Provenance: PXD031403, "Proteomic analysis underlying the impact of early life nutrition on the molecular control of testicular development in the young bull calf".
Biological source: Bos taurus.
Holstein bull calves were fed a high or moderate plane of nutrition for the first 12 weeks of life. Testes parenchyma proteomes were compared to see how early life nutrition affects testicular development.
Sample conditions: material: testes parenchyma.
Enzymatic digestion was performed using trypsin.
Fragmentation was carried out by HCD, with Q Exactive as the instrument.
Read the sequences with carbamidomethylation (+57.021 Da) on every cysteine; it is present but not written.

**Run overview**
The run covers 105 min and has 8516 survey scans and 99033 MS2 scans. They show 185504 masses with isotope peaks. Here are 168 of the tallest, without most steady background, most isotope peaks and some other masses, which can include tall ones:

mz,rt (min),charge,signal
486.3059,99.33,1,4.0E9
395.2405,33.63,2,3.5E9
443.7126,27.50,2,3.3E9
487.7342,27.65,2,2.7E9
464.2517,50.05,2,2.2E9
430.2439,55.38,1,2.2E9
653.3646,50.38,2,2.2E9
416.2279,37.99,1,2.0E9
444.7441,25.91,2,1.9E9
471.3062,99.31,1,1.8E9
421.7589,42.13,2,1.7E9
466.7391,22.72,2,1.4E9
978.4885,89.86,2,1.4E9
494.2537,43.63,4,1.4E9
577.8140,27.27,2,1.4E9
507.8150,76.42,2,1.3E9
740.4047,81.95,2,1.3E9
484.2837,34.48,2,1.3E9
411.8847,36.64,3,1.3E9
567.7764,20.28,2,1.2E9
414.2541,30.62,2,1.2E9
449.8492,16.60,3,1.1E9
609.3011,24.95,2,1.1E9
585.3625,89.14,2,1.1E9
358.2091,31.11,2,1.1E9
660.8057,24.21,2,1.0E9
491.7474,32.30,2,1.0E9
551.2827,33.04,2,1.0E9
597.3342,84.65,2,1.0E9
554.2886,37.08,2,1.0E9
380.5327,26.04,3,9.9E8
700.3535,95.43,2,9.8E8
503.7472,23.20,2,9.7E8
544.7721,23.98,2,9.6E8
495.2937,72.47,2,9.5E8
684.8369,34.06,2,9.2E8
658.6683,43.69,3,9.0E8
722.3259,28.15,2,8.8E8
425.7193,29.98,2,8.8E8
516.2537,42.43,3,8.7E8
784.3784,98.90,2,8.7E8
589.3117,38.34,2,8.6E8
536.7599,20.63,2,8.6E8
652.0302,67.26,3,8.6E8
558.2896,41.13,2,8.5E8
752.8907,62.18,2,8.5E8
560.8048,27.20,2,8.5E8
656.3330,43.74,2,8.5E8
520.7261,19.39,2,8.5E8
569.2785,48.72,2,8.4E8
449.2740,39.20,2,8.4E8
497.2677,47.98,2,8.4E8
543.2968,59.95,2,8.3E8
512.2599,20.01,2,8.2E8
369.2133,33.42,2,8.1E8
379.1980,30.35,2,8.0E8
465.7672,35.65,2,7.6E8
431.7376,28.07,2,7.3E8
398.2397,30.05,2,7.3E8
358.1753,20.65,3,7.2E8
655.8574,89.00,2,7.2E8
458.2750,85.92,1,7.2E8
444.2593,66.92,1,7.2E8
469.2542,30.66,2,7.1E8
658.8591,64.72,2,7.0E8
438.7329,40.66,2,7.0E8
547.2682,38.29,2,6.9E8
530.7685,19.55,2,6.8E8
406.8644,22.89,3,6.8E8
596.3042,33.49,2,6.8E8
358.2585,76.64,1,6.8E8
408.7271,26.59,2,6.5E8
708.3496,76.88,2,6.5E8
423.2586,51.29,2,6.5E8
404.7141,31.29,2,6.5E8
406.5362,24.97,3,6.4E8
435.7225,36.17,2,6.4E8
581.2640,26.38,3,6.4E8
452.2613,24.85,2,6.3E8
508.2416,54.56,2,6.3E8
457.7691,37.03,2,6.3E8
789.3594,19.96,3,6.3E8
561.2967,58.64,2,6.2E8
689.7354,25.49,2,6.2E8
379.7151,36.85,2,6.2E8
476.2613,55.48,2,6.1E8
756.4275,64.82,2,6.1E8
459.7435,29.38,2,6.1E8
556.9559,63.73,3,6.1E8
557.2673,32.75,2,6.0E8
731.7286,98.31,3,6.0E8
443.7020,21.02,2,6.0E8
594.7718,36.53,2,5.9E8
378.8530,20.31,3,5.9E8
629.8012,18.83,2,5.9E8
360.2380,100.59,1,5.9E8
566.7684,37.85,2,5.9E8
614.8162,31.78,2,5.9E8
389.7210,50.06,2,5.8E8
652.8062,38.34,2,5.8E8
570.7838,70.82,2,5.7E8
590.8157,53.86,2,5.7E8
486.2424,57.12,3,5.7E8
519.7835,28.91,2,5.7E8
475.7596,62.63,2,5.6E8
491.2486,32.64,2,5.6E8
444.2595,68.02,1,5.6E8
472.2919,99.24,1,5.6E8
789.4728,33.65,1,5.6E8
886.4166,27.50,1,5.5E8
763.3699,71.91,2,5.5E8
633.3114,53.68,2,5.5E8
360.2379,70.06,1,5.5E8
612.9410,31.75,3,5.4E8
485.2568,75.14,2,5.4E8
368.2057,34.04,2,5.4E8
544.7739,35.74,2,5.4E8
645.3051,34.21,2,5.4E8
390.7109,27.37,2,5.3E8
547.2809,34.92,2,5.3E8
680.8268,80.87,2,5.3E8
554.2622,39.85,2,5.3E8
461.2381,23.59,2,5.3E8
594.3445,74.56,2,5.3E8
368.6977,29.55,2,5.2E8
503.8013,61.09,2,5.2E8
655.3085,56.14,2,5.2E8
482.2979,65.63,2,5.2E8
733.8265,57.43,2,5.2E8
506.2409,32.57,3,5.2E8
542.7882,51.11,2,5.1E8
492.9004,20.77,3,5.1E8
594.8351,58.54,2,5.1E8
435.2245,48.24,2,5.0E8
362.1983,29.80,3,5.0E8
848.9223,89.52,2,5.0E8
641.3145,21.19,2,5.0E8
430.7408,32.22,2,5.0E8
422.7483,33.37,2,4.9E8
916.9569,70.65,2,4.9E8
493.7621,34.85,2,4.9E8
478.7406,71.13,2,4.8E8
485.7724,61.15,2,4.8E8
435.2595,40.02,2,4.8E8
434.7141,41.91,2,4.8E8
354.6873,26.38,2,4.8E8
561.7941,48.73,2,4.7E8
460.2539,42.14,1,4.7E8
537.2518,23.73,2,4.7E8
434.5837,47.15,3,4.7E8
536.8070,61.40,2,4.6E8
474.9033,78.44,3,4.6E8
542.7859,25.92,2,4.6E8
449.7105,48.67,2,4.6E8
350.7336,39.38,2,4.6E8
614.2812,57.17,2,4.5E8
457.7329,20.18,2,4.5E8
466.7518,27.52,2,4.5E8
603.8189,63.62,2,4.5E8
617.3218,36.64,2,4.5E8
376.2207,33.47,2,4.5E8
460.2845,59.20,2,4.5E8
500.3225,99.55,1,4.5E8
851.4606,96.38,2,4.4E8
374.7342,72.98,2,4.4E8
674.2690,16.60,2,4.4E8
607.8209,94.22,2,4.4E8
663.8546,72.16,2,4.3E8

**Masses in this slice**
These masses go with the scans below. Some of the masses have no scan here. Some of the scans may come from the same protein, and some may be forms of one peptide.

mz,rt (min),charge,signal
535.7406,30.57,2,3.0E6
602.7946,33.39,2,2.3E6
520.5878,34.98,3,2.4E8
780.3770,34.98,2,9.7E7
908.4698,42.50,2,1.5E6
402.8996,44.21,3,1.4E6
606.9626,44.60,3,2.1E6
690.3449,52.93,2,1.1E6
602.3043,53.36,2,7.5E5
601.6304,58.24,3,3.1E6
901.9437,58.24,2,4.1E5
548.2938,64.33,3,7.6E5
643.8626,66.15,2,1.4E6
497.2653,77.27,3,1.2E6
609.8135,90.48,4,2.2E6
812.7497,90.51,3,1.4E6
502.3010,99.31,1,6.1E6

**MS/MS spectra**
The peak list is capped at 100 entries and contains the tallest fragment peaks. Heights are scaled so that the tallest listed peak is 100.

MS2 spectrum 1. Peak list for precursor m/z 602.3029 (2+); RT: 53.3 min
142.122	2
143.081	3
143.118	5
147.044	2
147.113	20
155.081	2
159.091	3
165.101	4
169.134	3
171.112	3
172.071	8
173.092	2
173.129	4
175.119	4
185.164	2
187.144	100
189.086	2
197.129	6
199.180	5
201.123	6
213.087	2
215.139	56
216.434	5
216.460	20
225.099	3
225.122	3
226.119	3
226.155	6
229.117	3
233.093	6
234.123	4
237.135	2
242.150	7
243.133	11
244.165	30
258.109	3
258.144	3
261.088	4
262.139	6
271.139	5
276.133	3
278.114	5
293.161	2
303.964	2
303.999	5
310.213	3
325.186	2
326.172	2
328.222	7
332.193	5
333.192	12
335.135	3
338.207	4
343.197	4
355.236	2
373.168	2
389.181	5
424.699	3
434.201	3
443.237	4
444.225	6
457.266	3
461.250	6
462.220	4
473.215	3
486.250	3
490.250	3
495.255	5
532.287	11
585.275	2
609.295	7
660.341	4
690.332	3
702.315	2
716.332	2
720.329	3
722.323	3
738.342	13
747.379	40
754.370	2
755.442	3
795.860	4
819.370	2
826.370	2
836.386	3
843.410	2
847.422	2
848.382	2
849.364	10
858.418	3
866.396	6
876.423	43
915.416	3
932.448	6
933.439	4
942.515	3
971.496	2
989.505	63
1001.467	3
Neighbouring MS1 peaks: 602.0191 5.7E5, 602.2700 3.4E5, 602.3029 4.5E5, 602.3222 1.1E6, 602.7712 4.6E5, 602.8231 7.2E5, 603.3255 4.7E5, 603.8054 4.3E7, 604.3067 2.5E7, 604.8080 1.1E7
Top candidate: (-17.03)-QILQENYGQK (0.90)
From: Farnesyl pyrophosphate synthase (FDPS, Q8WMY2)
Ion assignments: y1 147.113, a2 197.129, b2 225.122, y2-NH3 258.144, a3 310.213, y3 332.193, b3 338.207, y7-H2O^2 424.699, y8^2 490.250, y4 495.255, y5 609.295, y6-H2O 720.329, y6 738.342, y7-H2O 848.382, y7-NH3 849.364, y7 866.396
Apparently also in the isolation window: TLLESQAQWK [z=2] - b2 215.139, b3 328.222, y2 333.192, b4 457.266, y3 461.250, y4 532.287, y5 660.341, y6 747.379, y7 876.423, y8 989.505

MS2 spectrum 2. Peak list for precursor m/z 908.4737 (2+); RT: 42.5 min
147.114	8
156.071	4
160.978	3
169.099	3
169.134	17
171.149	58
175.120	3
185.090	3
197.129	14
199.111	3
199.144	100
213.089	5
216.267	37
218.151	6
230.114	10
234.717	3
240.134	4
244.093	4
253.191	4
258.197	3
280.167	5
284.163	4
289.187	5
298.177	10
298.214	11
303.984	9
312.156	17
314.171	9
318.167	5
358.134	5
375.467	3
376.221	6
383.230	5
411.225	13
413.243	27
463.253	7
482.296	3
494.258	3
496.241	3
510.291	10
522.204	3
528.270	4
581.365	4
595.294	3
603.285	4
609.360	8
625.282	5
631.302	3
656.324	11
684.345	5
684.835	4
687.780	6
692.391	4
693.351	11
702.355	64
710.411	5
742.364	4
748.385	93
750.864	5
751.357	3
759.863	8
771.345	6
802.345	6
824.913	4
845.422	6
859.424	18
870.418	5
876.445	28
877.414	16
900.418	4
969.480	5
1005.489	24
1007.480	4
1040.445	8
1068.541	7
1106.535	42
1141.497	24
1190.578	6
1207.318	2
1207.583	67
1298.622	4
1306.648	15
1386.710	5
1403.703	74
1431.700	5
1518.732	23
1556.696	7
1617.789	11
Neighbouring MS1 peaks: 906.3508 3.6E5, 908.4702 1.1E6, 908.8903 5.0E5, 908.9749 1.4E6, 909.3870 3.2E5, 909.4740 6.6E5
Top candidate: VVVDPVTTEQPSTSSAAK (0.99)
From: PH-interacting protein (PHIP, F1MPF7)
Ion assignments: y1 147.114, int PV-CO 169.134, a2 171.149, int PV 197.129, b2 199.144, int DP 213.089, y2 218.151, int SAA 230.114, int PVT-H2O 280.167, y3 289.187, int PVT 298.177, b3 298.214, int VDP 312.156, int VVD 314.171, y4 376.221, int VVDP 411.225, b4 413.243, y5 463.253, a5 482.296, b5 510.291, int PVTTE 528.270, a6 581.365, y12-H2O^2 595.294, b6 609.360, int PVTTEQ 656.324, b7-H2O 692.391, y14-H2O^2 693.351, y14^2 702.355, b7 710.411, y8 748.385, y15-H2O^2 750.864, y15-NH3^2 751.357, y15^2 759.863, y9-NH3 859.424, y9 876.445, y10 1005.489, y11 1106.535, y12 1207.583, y13 1306.648, y14 1403.703, y15 1518.732, y16 1617.789

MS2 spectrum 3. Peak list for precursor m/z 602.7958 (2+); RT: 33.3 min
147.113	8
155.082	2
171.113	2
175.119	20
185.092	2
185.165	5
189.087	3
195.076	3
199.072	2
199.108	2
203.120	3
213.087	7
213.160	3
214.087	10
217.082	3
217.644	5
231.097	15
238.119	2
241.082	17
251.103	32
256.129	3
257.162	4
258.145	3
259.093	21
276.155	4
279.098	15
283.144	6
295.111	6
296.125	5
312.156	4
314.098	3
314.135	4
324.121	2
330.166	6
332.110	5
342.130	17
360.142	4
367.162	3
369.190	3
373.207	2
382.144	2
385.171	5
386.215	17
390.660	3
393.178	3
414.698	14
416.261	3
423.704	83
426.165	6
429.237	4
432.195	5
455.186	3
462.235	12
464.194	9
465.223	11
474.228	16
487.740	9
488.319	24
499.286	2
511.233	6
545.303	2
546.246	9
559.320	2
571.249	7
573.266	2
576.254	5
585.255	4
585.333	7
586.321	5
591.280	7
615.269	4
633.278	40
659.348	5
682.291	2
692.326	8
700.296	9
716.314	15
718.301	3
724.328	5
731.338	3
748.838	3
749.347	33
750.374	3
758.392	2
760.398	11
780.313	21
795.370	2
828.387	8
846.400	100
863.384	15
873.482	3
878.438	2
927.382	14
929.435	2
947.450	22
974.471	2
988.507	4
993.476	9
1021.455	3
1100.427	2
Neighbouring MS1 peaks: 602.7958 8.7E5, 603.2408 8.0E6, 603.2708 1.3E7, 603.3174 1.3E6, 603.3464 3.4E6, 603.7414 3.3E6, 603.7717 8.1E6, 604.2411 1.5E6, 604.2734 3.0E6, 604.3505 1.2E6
Top candidate: DTDLTNEQIR (0.90)
From: RNA binding motif protein 12B (RBM12B, A0ABI0NWG1)
Ion assignments: y1 175.119, a2 189.087, b2-H2O 199.072, b2 217.082, b3-H2O 314.098, b3 332.110, y3 416.261, y4 545.303, b5 546.246, y5 659.348, y6 760.398, y7 873.482, y8 988.507
Apparently also in the isolation window: EETPGTEWEK [z=2] - y1 147.113, b2 259.093, y2 276.155, b3 360.142, y3 462.235, y4 591.280, y5 692.326, y6 749.347, y7 846.400, y8 947.450

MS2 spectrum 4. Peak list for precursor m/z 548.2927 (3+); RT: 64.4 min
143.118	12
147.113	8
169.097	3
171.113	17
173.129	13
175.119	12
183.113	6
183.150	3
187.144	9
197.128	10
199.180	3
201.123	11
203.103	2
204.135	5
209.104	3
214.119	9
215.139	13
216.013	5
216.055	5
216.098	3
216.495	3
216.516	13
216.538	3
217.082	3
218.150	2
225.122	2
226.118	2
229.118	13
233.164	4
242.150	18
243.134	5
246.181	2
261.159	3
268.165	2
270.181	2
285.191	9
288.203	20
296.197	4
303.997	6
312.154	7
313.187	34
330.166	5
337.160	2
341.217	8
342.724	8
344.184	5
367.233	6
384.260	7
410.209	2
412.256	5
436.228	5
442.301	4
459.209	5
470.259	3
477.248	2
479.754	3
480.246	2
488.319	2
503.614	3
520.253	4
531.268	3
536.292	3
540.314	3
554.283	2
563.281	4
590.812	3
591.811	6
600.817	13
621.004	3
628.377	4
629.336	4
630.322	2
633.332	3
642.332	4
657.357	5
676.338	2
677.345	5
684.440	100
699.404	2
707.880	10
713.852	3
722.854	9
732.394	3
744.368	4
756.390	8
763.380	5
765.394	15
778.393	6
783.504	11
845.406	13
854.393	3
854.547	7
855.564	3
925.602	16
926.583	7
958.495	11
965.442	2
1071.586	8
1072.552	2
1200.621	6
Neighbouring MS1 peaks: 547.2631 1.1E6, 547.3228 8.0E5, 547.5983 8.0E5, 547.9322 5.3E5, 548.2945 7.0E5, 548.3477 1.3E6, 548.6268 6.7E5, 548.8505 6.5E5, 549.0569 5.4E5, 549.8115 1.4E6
Top candidate: DITLEASRENNKPR (0.40)
From: Serine/threonine-protein phosphatase 2A 55 kDa regulatory subunit B (PPP2R2A, F1MG56), if the peptide is right
Ion assignments: y1 175.119, a2 201.123, b2 229.118, b3-H2O 312.154, b3 330.166, y9^2 536.292, b5-H2O 554.283, y10-H2O^2 591.811, y10^2 600.817, y11^2 657.357, b12-H2O^2 677.345, y12^2 707.880, y9 1071.586, y10 1200.621

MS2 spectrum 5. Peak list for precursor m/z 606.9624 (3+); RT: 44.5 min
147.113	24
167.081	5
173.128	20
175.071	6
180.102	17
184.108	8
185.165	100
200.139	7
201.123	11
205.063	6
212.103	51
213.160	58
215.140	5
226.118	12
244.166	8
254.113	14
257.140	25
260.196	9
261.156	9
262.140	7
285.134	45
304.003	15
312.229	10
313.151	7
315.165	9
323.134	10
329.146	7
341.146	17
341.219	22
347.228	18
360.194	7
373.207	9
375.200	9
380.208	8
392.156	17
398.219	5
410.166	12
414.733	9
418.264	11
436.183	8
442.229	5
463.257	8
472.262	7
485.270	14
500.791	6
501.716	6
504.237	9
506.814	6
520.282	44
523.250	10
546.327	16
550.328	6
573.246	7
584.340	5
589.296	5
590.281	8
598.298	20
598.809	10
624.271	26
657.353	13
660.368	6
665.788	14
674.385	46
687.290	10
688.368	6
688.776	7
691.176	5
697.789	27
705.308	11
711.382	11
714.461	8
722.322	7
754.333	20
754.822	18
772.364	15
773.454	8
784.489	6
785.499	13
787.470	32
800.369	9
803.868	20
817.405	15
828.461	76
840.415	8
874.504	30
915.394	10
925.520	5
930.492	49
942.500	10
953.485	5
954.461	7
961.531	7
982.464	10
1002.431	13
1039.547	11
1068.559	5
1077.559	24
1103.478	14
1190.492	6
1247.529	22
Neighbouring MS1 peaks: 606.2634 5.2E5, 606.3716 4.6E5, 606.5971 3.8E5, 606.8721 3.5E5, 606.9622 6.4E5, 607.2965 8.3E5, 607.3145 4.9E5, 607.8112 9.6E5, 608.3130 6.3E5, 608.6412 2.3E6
Top candidate: VIVLM(+15.99)GSTSDLNHCEK (0.99)
From: Phosphoribosylaminoimidazole carboxylase (PAICS, F1MN04)
Ion assignments: y1 147.113, a2 185.165, b2 213.160, b3 312.229, int VLM(+15.99) 360.194, y3 436.183, y8^2 501.716, y4 573.246, y11^2 624.271, y12-CH4SO^2 665.788, y5 687.290, y12-H2O^2 688.776, y12^2 697.789, y13^2 754.333, b14^2 772.364, y6 800.369, y14^2 803.868, y7 915.394, y8 1002.431, y9 1103.478, y10 1190.492, y11 1247.529
Apparently also in the isolation window: HFLEAIENNK [z=2] - y2 261.156, b2 285.134, y3 375.200, b3 398.219, b5 598.298, b6 711.382, y7 817.405, y8 930.492, y9 1077.559

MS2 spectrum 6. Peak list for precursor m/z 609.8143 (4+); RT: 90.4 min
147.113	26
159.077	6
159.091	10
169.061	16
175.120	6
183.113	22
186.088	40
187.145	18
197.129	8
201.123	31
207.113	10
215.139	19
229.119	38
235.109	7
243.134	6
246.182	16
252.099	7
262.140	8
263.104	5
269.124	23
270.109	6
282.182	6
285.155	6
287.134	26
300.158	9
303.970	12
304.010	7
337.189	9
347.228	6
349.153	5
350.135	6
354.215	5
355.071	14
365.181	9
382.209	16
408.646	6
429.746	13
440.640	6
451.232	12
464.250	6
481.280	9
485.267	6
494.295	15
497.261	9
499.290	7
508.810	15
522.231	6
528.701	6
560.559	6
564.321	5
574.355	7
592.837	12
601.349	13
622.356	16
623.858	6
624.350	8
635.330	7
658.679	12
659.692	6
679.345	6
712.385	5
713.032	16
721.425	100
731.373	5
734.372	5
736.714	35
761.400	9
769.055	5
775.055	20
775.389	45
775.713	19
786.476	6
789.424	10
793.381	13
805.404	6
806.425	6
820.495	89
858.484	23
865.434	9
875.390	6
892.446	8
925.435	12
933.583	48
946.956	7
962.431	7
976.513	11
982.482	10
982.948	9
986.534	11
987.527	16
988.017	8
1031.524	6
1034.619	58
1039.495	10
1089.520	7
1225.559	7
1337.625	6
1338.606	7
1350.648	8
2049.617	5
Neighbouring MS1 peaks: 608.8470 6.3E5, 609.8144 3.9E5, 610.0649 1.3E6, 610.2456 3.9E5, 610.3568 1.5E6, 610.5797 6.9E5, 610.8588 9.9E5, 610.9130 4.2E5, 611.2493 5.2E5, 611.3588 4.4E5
Top candidate: LDAYAQERQDFIQHFSQIVK (0.99)
From: Farnesyl pyrophosphate synthase (FDPS, Q8WMY2)
Ion assignments: y1 147.113, a2 201.123, b2 229.119, y2 246.182, b3 300.158, int DAY 350.135, y7^2 429.746, y8-NH3^2 485.267, y12^3 497.261, y5 574.355, y10^2 623.858, y16^3 658.679, y17^3 713.032, y6 721.425, y18^3 736.714, y19^3 775.055, y19^3 13C 775.389, y7 858.484, y8 986.534, y16^2 987.527, b17^2 1039.495, b11 1337.625
Apparently also in the isolation window: GQTLVVQFTVK [z=2] - b2 186.088, b3 287.134, y3 347.228, y4 494.295, b5 499.290, y5 622.356, y7 820.495, y8 933.583, y9 1034.619

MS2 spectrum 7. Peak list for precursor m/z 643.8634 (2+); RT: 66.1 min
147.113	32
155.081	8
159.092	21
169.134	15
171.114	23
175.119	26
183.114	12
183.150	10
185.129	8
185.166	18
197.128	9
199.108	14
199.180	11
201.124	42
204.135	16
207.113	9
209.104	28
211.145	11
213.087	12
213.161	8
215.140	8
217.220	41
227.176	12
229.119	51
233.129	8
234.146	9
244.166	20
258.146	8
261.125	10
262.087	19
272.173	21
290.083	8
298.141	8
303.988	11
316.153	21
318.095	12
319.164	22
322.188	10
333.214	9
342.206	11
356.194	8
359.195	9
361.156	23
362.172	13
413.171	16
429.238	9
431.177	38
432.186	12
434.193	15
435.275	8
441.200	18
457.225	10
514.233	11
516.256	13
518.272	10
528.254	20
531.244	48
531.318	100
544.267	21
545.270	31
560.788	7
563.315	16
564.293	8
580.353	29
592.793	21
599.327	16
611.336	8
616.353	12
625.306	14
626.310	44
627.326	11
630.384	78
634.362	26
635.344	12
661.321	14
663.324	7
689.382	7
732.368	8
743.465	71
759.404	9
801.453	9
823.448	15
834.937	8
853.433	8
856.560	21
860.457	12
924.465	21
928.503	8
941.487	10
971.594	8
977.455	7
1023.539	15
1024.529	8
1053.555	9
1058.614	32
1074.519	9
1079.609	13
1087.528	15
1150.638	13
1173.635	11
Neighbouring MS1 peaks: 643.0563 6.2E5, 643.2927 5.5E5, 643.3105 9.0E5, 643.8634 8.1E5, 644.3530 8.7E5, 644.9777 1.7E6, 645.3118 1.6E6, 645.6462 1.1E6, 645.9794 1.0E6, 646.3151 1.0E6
Top candidate: LDSDLIVPTSVK (0.99)
From: PH-interacting protein (PHIP, F1MPF7)
Ion assignments: y1 147.113, a2 201.124, b2 229.119, b3-H2O 298.141, b3 316.153, int DSD 318.095, y3 333.214, int DLI 342.206, b4-H2O 413.171, int SDLI 429.238, b4 431.177, y5 531.318, b5 544.267, y6 630.384, p-NH3^2 635.344, y7 743.465, y8 856.560, y9 971.594, b10-H2O 1023.539, y10 1058.614, y11 1173.635

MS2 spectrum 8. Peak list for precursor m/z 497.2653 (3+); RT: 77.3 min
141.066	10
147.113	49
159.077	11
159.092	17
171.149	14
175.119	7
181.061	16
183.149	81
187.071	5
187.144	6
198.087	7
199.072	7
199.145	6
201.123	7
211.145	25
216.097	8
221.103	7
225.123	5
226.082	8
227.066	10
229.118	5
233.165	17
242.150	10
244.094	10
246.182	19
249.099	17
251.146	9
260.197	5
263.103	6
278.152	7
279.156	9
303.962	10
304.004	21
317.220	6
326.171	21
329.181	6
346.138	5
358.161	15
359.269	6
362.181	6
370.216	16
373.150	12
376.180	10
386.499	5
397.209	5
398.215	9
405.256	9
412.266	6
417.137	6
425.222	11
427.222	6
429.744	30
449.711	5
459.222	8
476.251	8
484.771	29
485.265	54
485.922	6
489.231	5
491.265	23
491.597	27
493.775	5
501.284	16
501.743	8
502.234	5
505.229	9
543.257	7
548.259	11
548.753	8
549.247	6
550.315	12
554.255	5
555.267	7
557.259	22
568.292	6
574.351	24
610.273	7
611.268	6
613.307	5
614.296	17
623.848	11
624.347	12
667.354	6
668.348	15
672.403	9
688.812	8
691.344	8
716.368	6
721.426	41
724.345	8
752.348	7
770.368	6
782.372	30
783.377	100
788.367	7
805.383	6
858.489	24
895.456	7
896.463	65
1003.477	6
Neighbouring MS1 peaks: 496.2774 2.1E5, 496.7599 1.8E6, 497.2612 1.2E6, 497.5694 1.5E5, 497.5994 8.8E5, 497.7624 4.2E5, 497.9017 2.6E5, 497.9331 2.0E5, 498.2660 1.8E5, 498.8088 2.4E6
Compared with scan 6, this peptide measures about 946.45 Da lighter. The peaks in common include scan 6's y1, y2, y5, y6, y7, y7^2 and y10^2.
Top candidate: QDFIQHFSQIVK (0.99)
From: Farnesyl pyrophosphate synthase (FDPS, Q8WMY2)
Ion assignments: y1 147.113, a2 216.097, b2-H2O 226.082, b2-NH3 227.066, b2 244.094, y2 246.182, int SQI 329.181, y3 359.269, b3-H2O 373.150, b6-H2O^2 376.180, y7^2 429.744, b7-H2O^2 449.711, int FSQI 476.251, y8-H2O^2 484.771, y8-NH3^2 485.265, p-H2O^3 491.265, p-NH3^3 491.597, y8^2 493.775, b8^2 502.234, y9^2 550.315, b9-H2O^2 557.259, y5 574.351, b5-H2O 614.296, y10^2 623.848, y10^2 13C 624.347, y6 721.426, b6-NH3 752.348, y7 858.489, b8 1003.477

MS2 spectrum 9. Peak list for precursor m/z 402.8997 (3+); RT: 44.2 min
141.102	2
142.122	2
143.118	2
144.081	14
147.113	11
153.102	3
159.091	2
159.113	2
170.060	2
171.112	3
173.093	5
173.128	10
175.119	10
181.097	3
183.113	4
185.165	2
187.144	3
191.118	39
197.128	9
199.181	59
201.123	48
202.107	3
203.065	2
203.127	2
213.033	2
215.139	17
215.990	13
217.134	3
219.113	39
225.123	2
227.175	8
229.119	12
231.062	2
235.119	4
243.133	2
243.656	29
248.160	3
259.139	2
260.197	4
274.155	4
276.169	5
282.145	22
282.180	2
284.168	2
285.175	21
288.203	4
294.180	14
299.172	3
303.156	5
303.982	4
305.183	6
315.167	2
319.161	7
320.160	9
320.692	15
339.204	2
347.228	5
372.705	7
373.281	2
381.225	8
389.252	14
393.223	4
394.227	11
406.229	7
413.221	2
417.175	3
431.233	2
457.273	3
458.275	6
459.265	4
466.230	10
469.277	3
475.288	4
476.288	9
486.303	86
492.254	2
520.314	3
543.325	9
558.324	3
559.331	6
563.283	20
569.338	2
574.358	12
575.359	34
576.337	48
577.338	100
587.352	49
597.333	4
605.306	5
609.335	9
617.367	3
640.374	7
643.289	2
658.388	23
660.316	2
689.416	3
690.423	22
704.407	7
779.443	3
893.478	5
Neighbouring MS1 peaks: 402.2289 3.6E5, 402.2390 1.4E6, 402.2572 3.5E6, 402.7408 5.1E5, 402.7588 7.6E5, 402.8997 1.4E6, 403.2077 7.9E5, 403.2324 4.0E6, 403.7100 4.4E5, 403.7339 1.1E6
Top candidate: LTVNGIVEPHK (0.90)
From: Importin-11 (IPO11, E1BEW3)
Ion assignments: y1 147.113, a2 187.144, y3^2 191.118, b2-H2O 197.128, b2 215.139, y2 284.168, y3 381.225, y4-H2O 492.254, y5 609.335, y6-H2O 704.407, y7 779.443, y8 893.478
Apparently also in the isolation window: FATPLTR [z=2] - y1 175.119, b2 219.113, y2 276.169, b3 320.160, y3 389.252, y4 486.303, y5 587.352, y6 658.388

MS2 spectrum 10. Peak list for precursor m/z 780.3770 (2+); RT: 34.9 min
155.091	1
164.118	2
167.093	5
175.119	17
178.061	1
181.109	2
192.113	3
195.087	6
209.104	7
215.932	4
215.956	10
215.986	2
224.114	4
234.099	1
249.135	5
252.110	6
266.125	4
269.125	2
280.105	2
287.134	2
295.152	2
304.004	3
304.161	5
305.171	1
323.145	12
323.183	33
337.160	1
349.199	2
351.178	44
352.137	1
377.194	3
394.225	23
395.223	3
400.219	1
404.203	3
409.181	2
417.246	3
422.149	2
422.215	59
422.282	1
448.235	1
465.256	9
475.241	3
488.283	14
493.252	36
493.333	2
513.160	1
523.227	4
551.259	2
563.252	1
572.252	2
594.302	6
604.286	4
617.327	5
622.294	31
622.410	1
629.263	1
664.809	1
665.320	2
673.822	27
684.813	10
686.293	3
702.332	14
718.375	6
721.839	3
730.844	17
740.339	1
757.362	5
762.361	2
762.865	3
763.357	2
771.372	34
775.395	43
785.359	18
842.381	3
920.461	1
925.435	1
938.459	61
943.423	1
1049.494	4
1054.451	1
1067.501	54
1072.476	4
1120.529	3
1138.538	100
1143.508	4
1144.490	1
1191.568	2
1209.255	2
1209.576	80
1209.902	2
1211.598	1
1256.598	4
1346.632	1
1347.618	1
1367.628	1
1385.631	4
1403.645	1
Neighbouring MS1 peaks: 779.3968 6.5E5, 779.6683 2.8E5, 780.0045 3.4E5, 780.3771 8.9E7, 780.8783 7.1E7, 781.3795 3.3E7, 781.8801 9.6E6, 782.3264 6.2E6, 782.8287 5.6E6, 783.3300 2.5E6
Top candidate: VGGHAAEYGTEALER (0.75)
Ion assignments: int GH-CO 167.093, y1 175.119, int HA-CO 181.109, int GH 195.087, int HA 209.104, int GGH 252.110, int GHA 266.125, y2-NH3 287.134, y2 304.161, int GGHA 323.145, a4 323.183, int GHAA 337.160, b4 351.178, y3-NH3 400.219, b5-H2O 404.203, int HAAE 409.181, y3 417.246, b5 422.215, a6 465.256, b6-H2O 475.241, y4 488.283, b6 493.252, b12-H2O^2 563.252, b12^2 572.252, a7 594.302, b7-H2O 604.286, y5 617.327, b7 622.294, y12-H2O^2 664.809, y12^2 673.822, y13^2 702.332, y6 718.375, y14-H2O^2 721.839, y14^2 730.844, a8 757.362, p-H2O^2 771.372, y7 775.395, b8 785.359, b9 842.381, y8 938.459, b10 943.423, y9-H2O 1049.494, b11-H2O 1054.451, y9 1067.501, b11 1072.476, y10-H2O 1120.529, y10 1138.538, b12 1143.508, y11-H2O 1191.568, y11 1209.576, b13 1256.598, y12 1346.632, b14-H2O 1367.628, b14 1385.631, y13 1403.645

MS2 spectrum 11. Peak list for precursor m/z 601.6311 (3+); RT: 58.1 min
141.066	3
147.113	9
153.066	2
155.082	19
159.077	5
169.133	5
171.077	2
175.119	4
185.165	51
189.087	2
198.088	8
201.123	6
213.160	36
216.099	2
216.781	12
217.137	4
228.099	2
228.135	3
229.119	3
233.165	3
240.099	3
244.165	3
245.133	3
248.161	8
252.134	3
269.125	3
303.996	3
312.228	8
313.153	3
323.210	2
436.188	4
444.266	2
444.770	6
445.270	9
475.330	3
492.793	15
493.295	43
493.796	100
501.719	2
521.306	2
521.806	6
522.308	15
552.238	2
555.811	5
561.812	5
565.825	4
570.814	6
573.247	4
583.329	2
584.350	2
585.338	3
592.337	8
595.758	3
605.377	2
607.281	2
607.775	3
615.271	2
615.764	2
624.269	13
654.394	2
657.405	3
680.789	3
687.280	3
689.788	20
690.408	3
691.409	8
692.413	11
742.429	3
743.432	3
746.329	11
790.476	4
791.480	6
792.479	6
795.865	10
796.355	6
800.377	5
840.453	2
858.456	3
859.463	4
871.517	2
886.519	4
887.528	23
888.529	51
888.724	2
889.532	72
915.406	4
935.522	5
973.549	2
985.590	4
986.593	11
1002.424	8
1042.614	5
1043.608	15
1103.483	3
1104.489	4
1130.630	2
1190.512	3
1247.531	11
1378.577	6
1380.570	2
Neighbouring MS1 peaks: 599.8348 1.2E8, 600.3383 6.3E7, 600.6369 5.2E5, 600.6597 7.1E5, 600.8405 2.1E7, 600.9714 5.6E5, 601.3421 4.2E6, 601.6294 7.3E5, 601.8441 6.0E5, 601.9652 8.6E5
Against scan 5, the neutral mass is about 15.99 Da lighter. Recurring here: scan 5's y6, y7, y8, y8^2, y9, y10, y11 and y11^2. Moved by the same mass, divided by the ion's charge: scan 5's y12^2 to 689.788, y13^2 to 746.329, y14^2 to 795.865.
Top candidate: VIVLMGSTSDLNHCEK (0.99)
From: Phosphoribosylaminoimidazole carboxylase (PAICS, F1MN04)
Ion assignments: y1 147.113, a2 185.165, b2 213.160, b3 312.228, y3 436.188, y8^2 501.719, y9^2 552.238, y4 573.247, y10^2 595.758, y11-H2O^2 615.271, y11-NH3^2 615.764, y11^2 624.269, y12-H2O^2 680.789, y5 687.280, y12^2 689.788, y13^2 746.329, y14^2 795.865, y6 800.377, y7 915.406, y8 1002.424, y9 1103.483, y9 13C 1104.489, y10 1190.512, y11 1247.531, y12 1378.577

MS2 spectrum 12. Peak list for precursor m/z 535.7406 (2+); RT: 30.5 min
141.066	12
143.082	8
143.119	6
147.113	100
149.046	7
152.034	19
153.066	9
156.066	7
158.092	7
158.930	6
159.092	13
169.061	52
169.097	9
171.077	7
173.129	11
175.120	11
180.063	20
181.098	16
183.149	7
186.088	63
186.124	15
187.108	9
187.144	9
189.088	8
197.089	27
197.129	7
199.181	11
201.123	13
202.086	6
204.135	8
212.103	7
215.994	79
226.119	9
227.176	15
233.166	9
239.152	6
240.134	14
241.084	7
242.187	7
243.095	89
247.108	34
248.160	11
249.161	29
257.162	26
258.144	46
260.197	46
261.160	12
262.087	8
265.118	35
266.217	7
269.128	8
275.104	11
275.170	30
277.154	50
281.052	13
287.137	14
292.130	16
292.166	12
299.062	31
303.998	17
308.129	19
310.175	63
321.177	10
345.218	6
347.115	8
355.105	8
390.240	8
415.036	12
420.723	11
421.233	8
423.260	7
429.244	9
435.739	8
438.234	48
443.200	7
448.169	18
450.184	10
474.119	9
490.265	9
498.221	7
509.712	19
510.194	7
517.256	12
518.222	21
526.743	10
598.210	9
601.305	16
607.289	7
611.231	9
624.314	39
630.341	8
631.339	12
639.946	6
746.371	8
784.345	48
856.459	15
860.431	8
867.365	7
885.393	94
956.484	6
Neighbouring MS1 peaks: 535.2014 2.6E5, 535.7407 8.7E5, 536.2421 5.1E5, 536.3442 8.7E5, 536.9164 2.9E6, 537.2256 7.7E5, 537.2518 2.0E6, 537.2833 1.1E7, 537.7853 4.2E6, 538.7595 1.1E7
Top candidate: GQTCWYQK (0.99)
From: Farnesyl pyrophosphate synthase (FDPS, Q8WMY2)
Ion assignments: y1 147.113, a2 158.092, Imm-W 159.092, b2-NH3 169.061, b2 186.088, y2-H2O 257.162, y2-NH3 258.144, b3-H2O 269.128, y2 275.170, b3 287.137, y3 438.234, y6^2 443.200, y7-H2O^2 498.221, y4-NH3 607.289, int TCWY 611.231, y4 624.314, y5 784.345, y6 885.393

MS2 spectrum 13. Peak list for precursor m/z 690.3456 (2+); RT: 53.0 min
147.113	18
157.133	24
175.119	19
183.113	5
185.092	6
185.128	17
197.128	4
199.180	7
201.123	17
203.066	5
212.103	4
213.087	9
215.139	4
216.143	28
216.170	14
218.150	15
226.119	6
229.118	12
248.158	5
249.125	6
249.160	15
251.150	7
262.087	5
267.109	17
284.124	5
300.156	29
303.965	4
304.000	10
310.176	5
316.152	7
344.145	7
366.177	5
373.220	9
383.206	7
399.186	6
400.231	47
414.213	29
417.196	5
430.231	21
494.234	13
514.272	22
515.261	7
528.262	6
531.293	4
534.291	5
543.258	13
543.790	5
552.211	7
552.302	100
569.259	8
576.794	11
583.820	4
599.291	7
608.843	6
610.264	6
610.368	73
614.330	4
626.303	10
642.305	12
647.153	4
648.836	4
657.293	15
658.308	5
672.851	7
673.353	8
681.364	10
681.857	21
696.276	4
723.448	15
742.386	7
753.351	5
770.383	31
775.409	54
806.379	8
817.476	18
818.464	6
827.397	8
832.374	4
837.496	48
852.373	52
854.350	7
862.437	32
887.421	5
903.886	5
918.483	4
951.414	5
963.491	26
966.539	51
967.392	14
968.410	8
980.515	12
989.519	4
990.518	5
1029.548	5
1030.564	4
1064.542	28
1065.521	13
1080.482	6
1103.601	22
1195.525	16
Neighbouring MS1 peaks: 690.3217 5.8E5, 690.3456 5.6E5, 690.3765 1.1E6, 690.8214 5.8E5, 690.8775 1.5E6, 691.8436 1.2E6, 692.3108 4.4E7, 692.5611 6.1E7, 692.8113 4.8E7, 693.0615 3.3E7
Top candidate: SDITTSPFSAPTR (0.90)
From: PH-interacting protein (PHIP, F1MPF7)
Ion assignments: y1 175.119, b2 203.066, b3 316.152, y3 373.220, b4-H2O 399.186, b4 417.196, y5 531.293, y7 775.409, y8 862.437, y9 963.491, y10 1064.542

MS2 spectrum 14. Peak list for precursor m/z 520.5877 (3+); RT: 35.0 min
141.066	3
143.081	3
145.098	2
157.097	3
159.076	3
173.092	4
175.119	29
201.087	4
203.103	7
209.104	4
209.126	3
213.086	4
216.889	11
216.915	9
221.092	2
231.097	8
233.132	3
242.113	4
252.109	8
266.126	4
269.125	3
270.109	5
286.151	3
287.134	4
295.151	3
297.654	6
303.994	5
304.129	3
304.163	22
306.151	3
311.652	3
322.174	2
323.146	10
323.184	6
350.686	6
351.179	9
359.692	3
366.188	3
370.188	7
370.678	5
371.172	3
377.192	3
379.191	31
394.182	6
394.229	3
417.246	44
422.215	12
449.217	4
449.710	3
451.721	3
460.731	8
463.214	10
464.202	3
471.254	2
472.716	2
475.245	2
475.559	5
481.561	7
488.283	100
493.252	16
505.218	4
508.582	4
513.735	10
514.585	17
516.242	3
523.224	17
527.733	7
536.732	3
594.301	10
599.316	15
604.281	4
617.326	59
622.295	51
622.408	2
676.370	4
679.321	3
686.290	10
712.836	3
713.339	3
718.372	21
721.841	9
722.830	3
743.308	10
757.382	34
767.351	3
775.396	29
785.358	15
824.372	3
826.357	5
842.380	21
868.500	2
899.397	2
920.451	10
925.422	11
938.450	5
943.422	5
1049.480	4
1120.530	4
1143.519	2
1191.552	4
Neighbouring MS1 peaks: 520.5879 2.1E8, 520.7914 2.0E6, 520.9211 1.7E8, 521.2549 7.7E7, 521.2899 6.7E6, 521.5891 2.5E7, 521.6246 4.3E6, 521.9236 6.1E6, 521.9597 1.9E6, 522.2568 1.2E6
Top candidate: VGGHAAEYGTEALER (0.75)
Ion assignments: int GT-H2O 141.066, int AA 143.081, b2 157.097, int GT 159.076, int AE-CO 173.092, y1 175.119, int AE 201.087, int TE-CO 203.103, int HA 209.104, y3^2 209.126, int TE-H2O 213.086, int YG 221.092, int TE 231.097, int GGH 252.109, int GHA 266.126, y2-H2O 286.151, y2-NH3 287.134, y2 304.163, b7^2 311.652, int GGHA 323.146, a4 323.184, y6-H2O^2 350.686, b4 351.179, y6^2 359.692, y7-H2O^2 379.191, y3 417.246, b5 422.215, y8-H2O^2 460.731, b10-H2O^2 463.214, y4-NH3 471.254, b6-H2O 475.245, y4 488.283, b6 493.252, p-H2O^3 514.585, b11-H2O^2 527.733, b11^2 536.732, a7 594.301, y5-H2O 599.316, b7-H2O 604.281, y5 617.326, b7 622.295, y6 718.372, y14-H2O^2 721.841, y7-H2O 757.382, b8-H2O 767.351, y7 775.396, b8 785.358, b9-H2O 824.372, b9 842.380, y8-H2O 920.451, b10-H2O 925.422, y8 938.450, b10 943.422, y9-H2O 1049.480, y10-H2O 1120.530, b12 1143.519, y11-H2O 1191.552

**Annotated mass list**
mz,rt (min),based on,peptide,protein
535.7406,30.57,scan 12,GQTCWYQK,FDPS
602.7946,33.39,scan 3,DTDLTNEQIR,RBM12B
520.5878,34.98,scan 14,VGGHAAEYGTEALER (uncertain),-
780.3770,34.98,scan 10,VGGHAAEYGTEALER (uncertain),-
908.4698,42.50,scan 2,VVVDPVTTEQPSTSSAAK,PHIP
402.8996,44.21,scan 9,LTVNGIVEPHK,IPO11
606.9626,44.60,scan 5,VIVLM(+15.99)GSTSDLNHCEK,PAICS
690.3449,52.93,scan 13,SDITTSPFSAPTR,PHIP
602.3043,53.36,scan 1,(-17.03)-QILQENYGQK,FDPS
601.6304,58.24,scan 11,VIVLMGSTSDLNHCEK,PAICS
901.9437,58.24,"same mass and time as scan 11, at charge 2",VIVLMGSTSDLNHCEK,PAICS
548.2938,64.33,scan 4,DITLEASRENNKPR (only a guess),"PPP2R2A, if the peptide is right"
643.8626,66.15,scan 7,LDSDLIVPTSVK,PHIP
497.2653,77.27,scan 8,QDFIQHFSQIVK,FDPS
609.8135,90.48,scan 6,LDAYAQERQDFIQHFSQIVK,FDPS
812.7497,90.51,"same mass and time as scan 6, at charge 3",LDAYAQERQDFIQHFSQIVK,FDPS
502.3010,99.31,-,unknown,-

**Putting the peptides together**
- Scans 1, 6, 8 and 12: 4 peptides of Farnesyl pyrophosphate synthase (FDPS, Q8WMY2). These scans cover residues 7-26, 114-121 and 284-293 of its 353 residues.
- Scans 2, 7 and 13: 3 peptides of PH-interacting protein (PHIP, F1MPF7). These scans cover residues 1452-1464, 1492-1509 and 1706-1717 of its 1802 residues.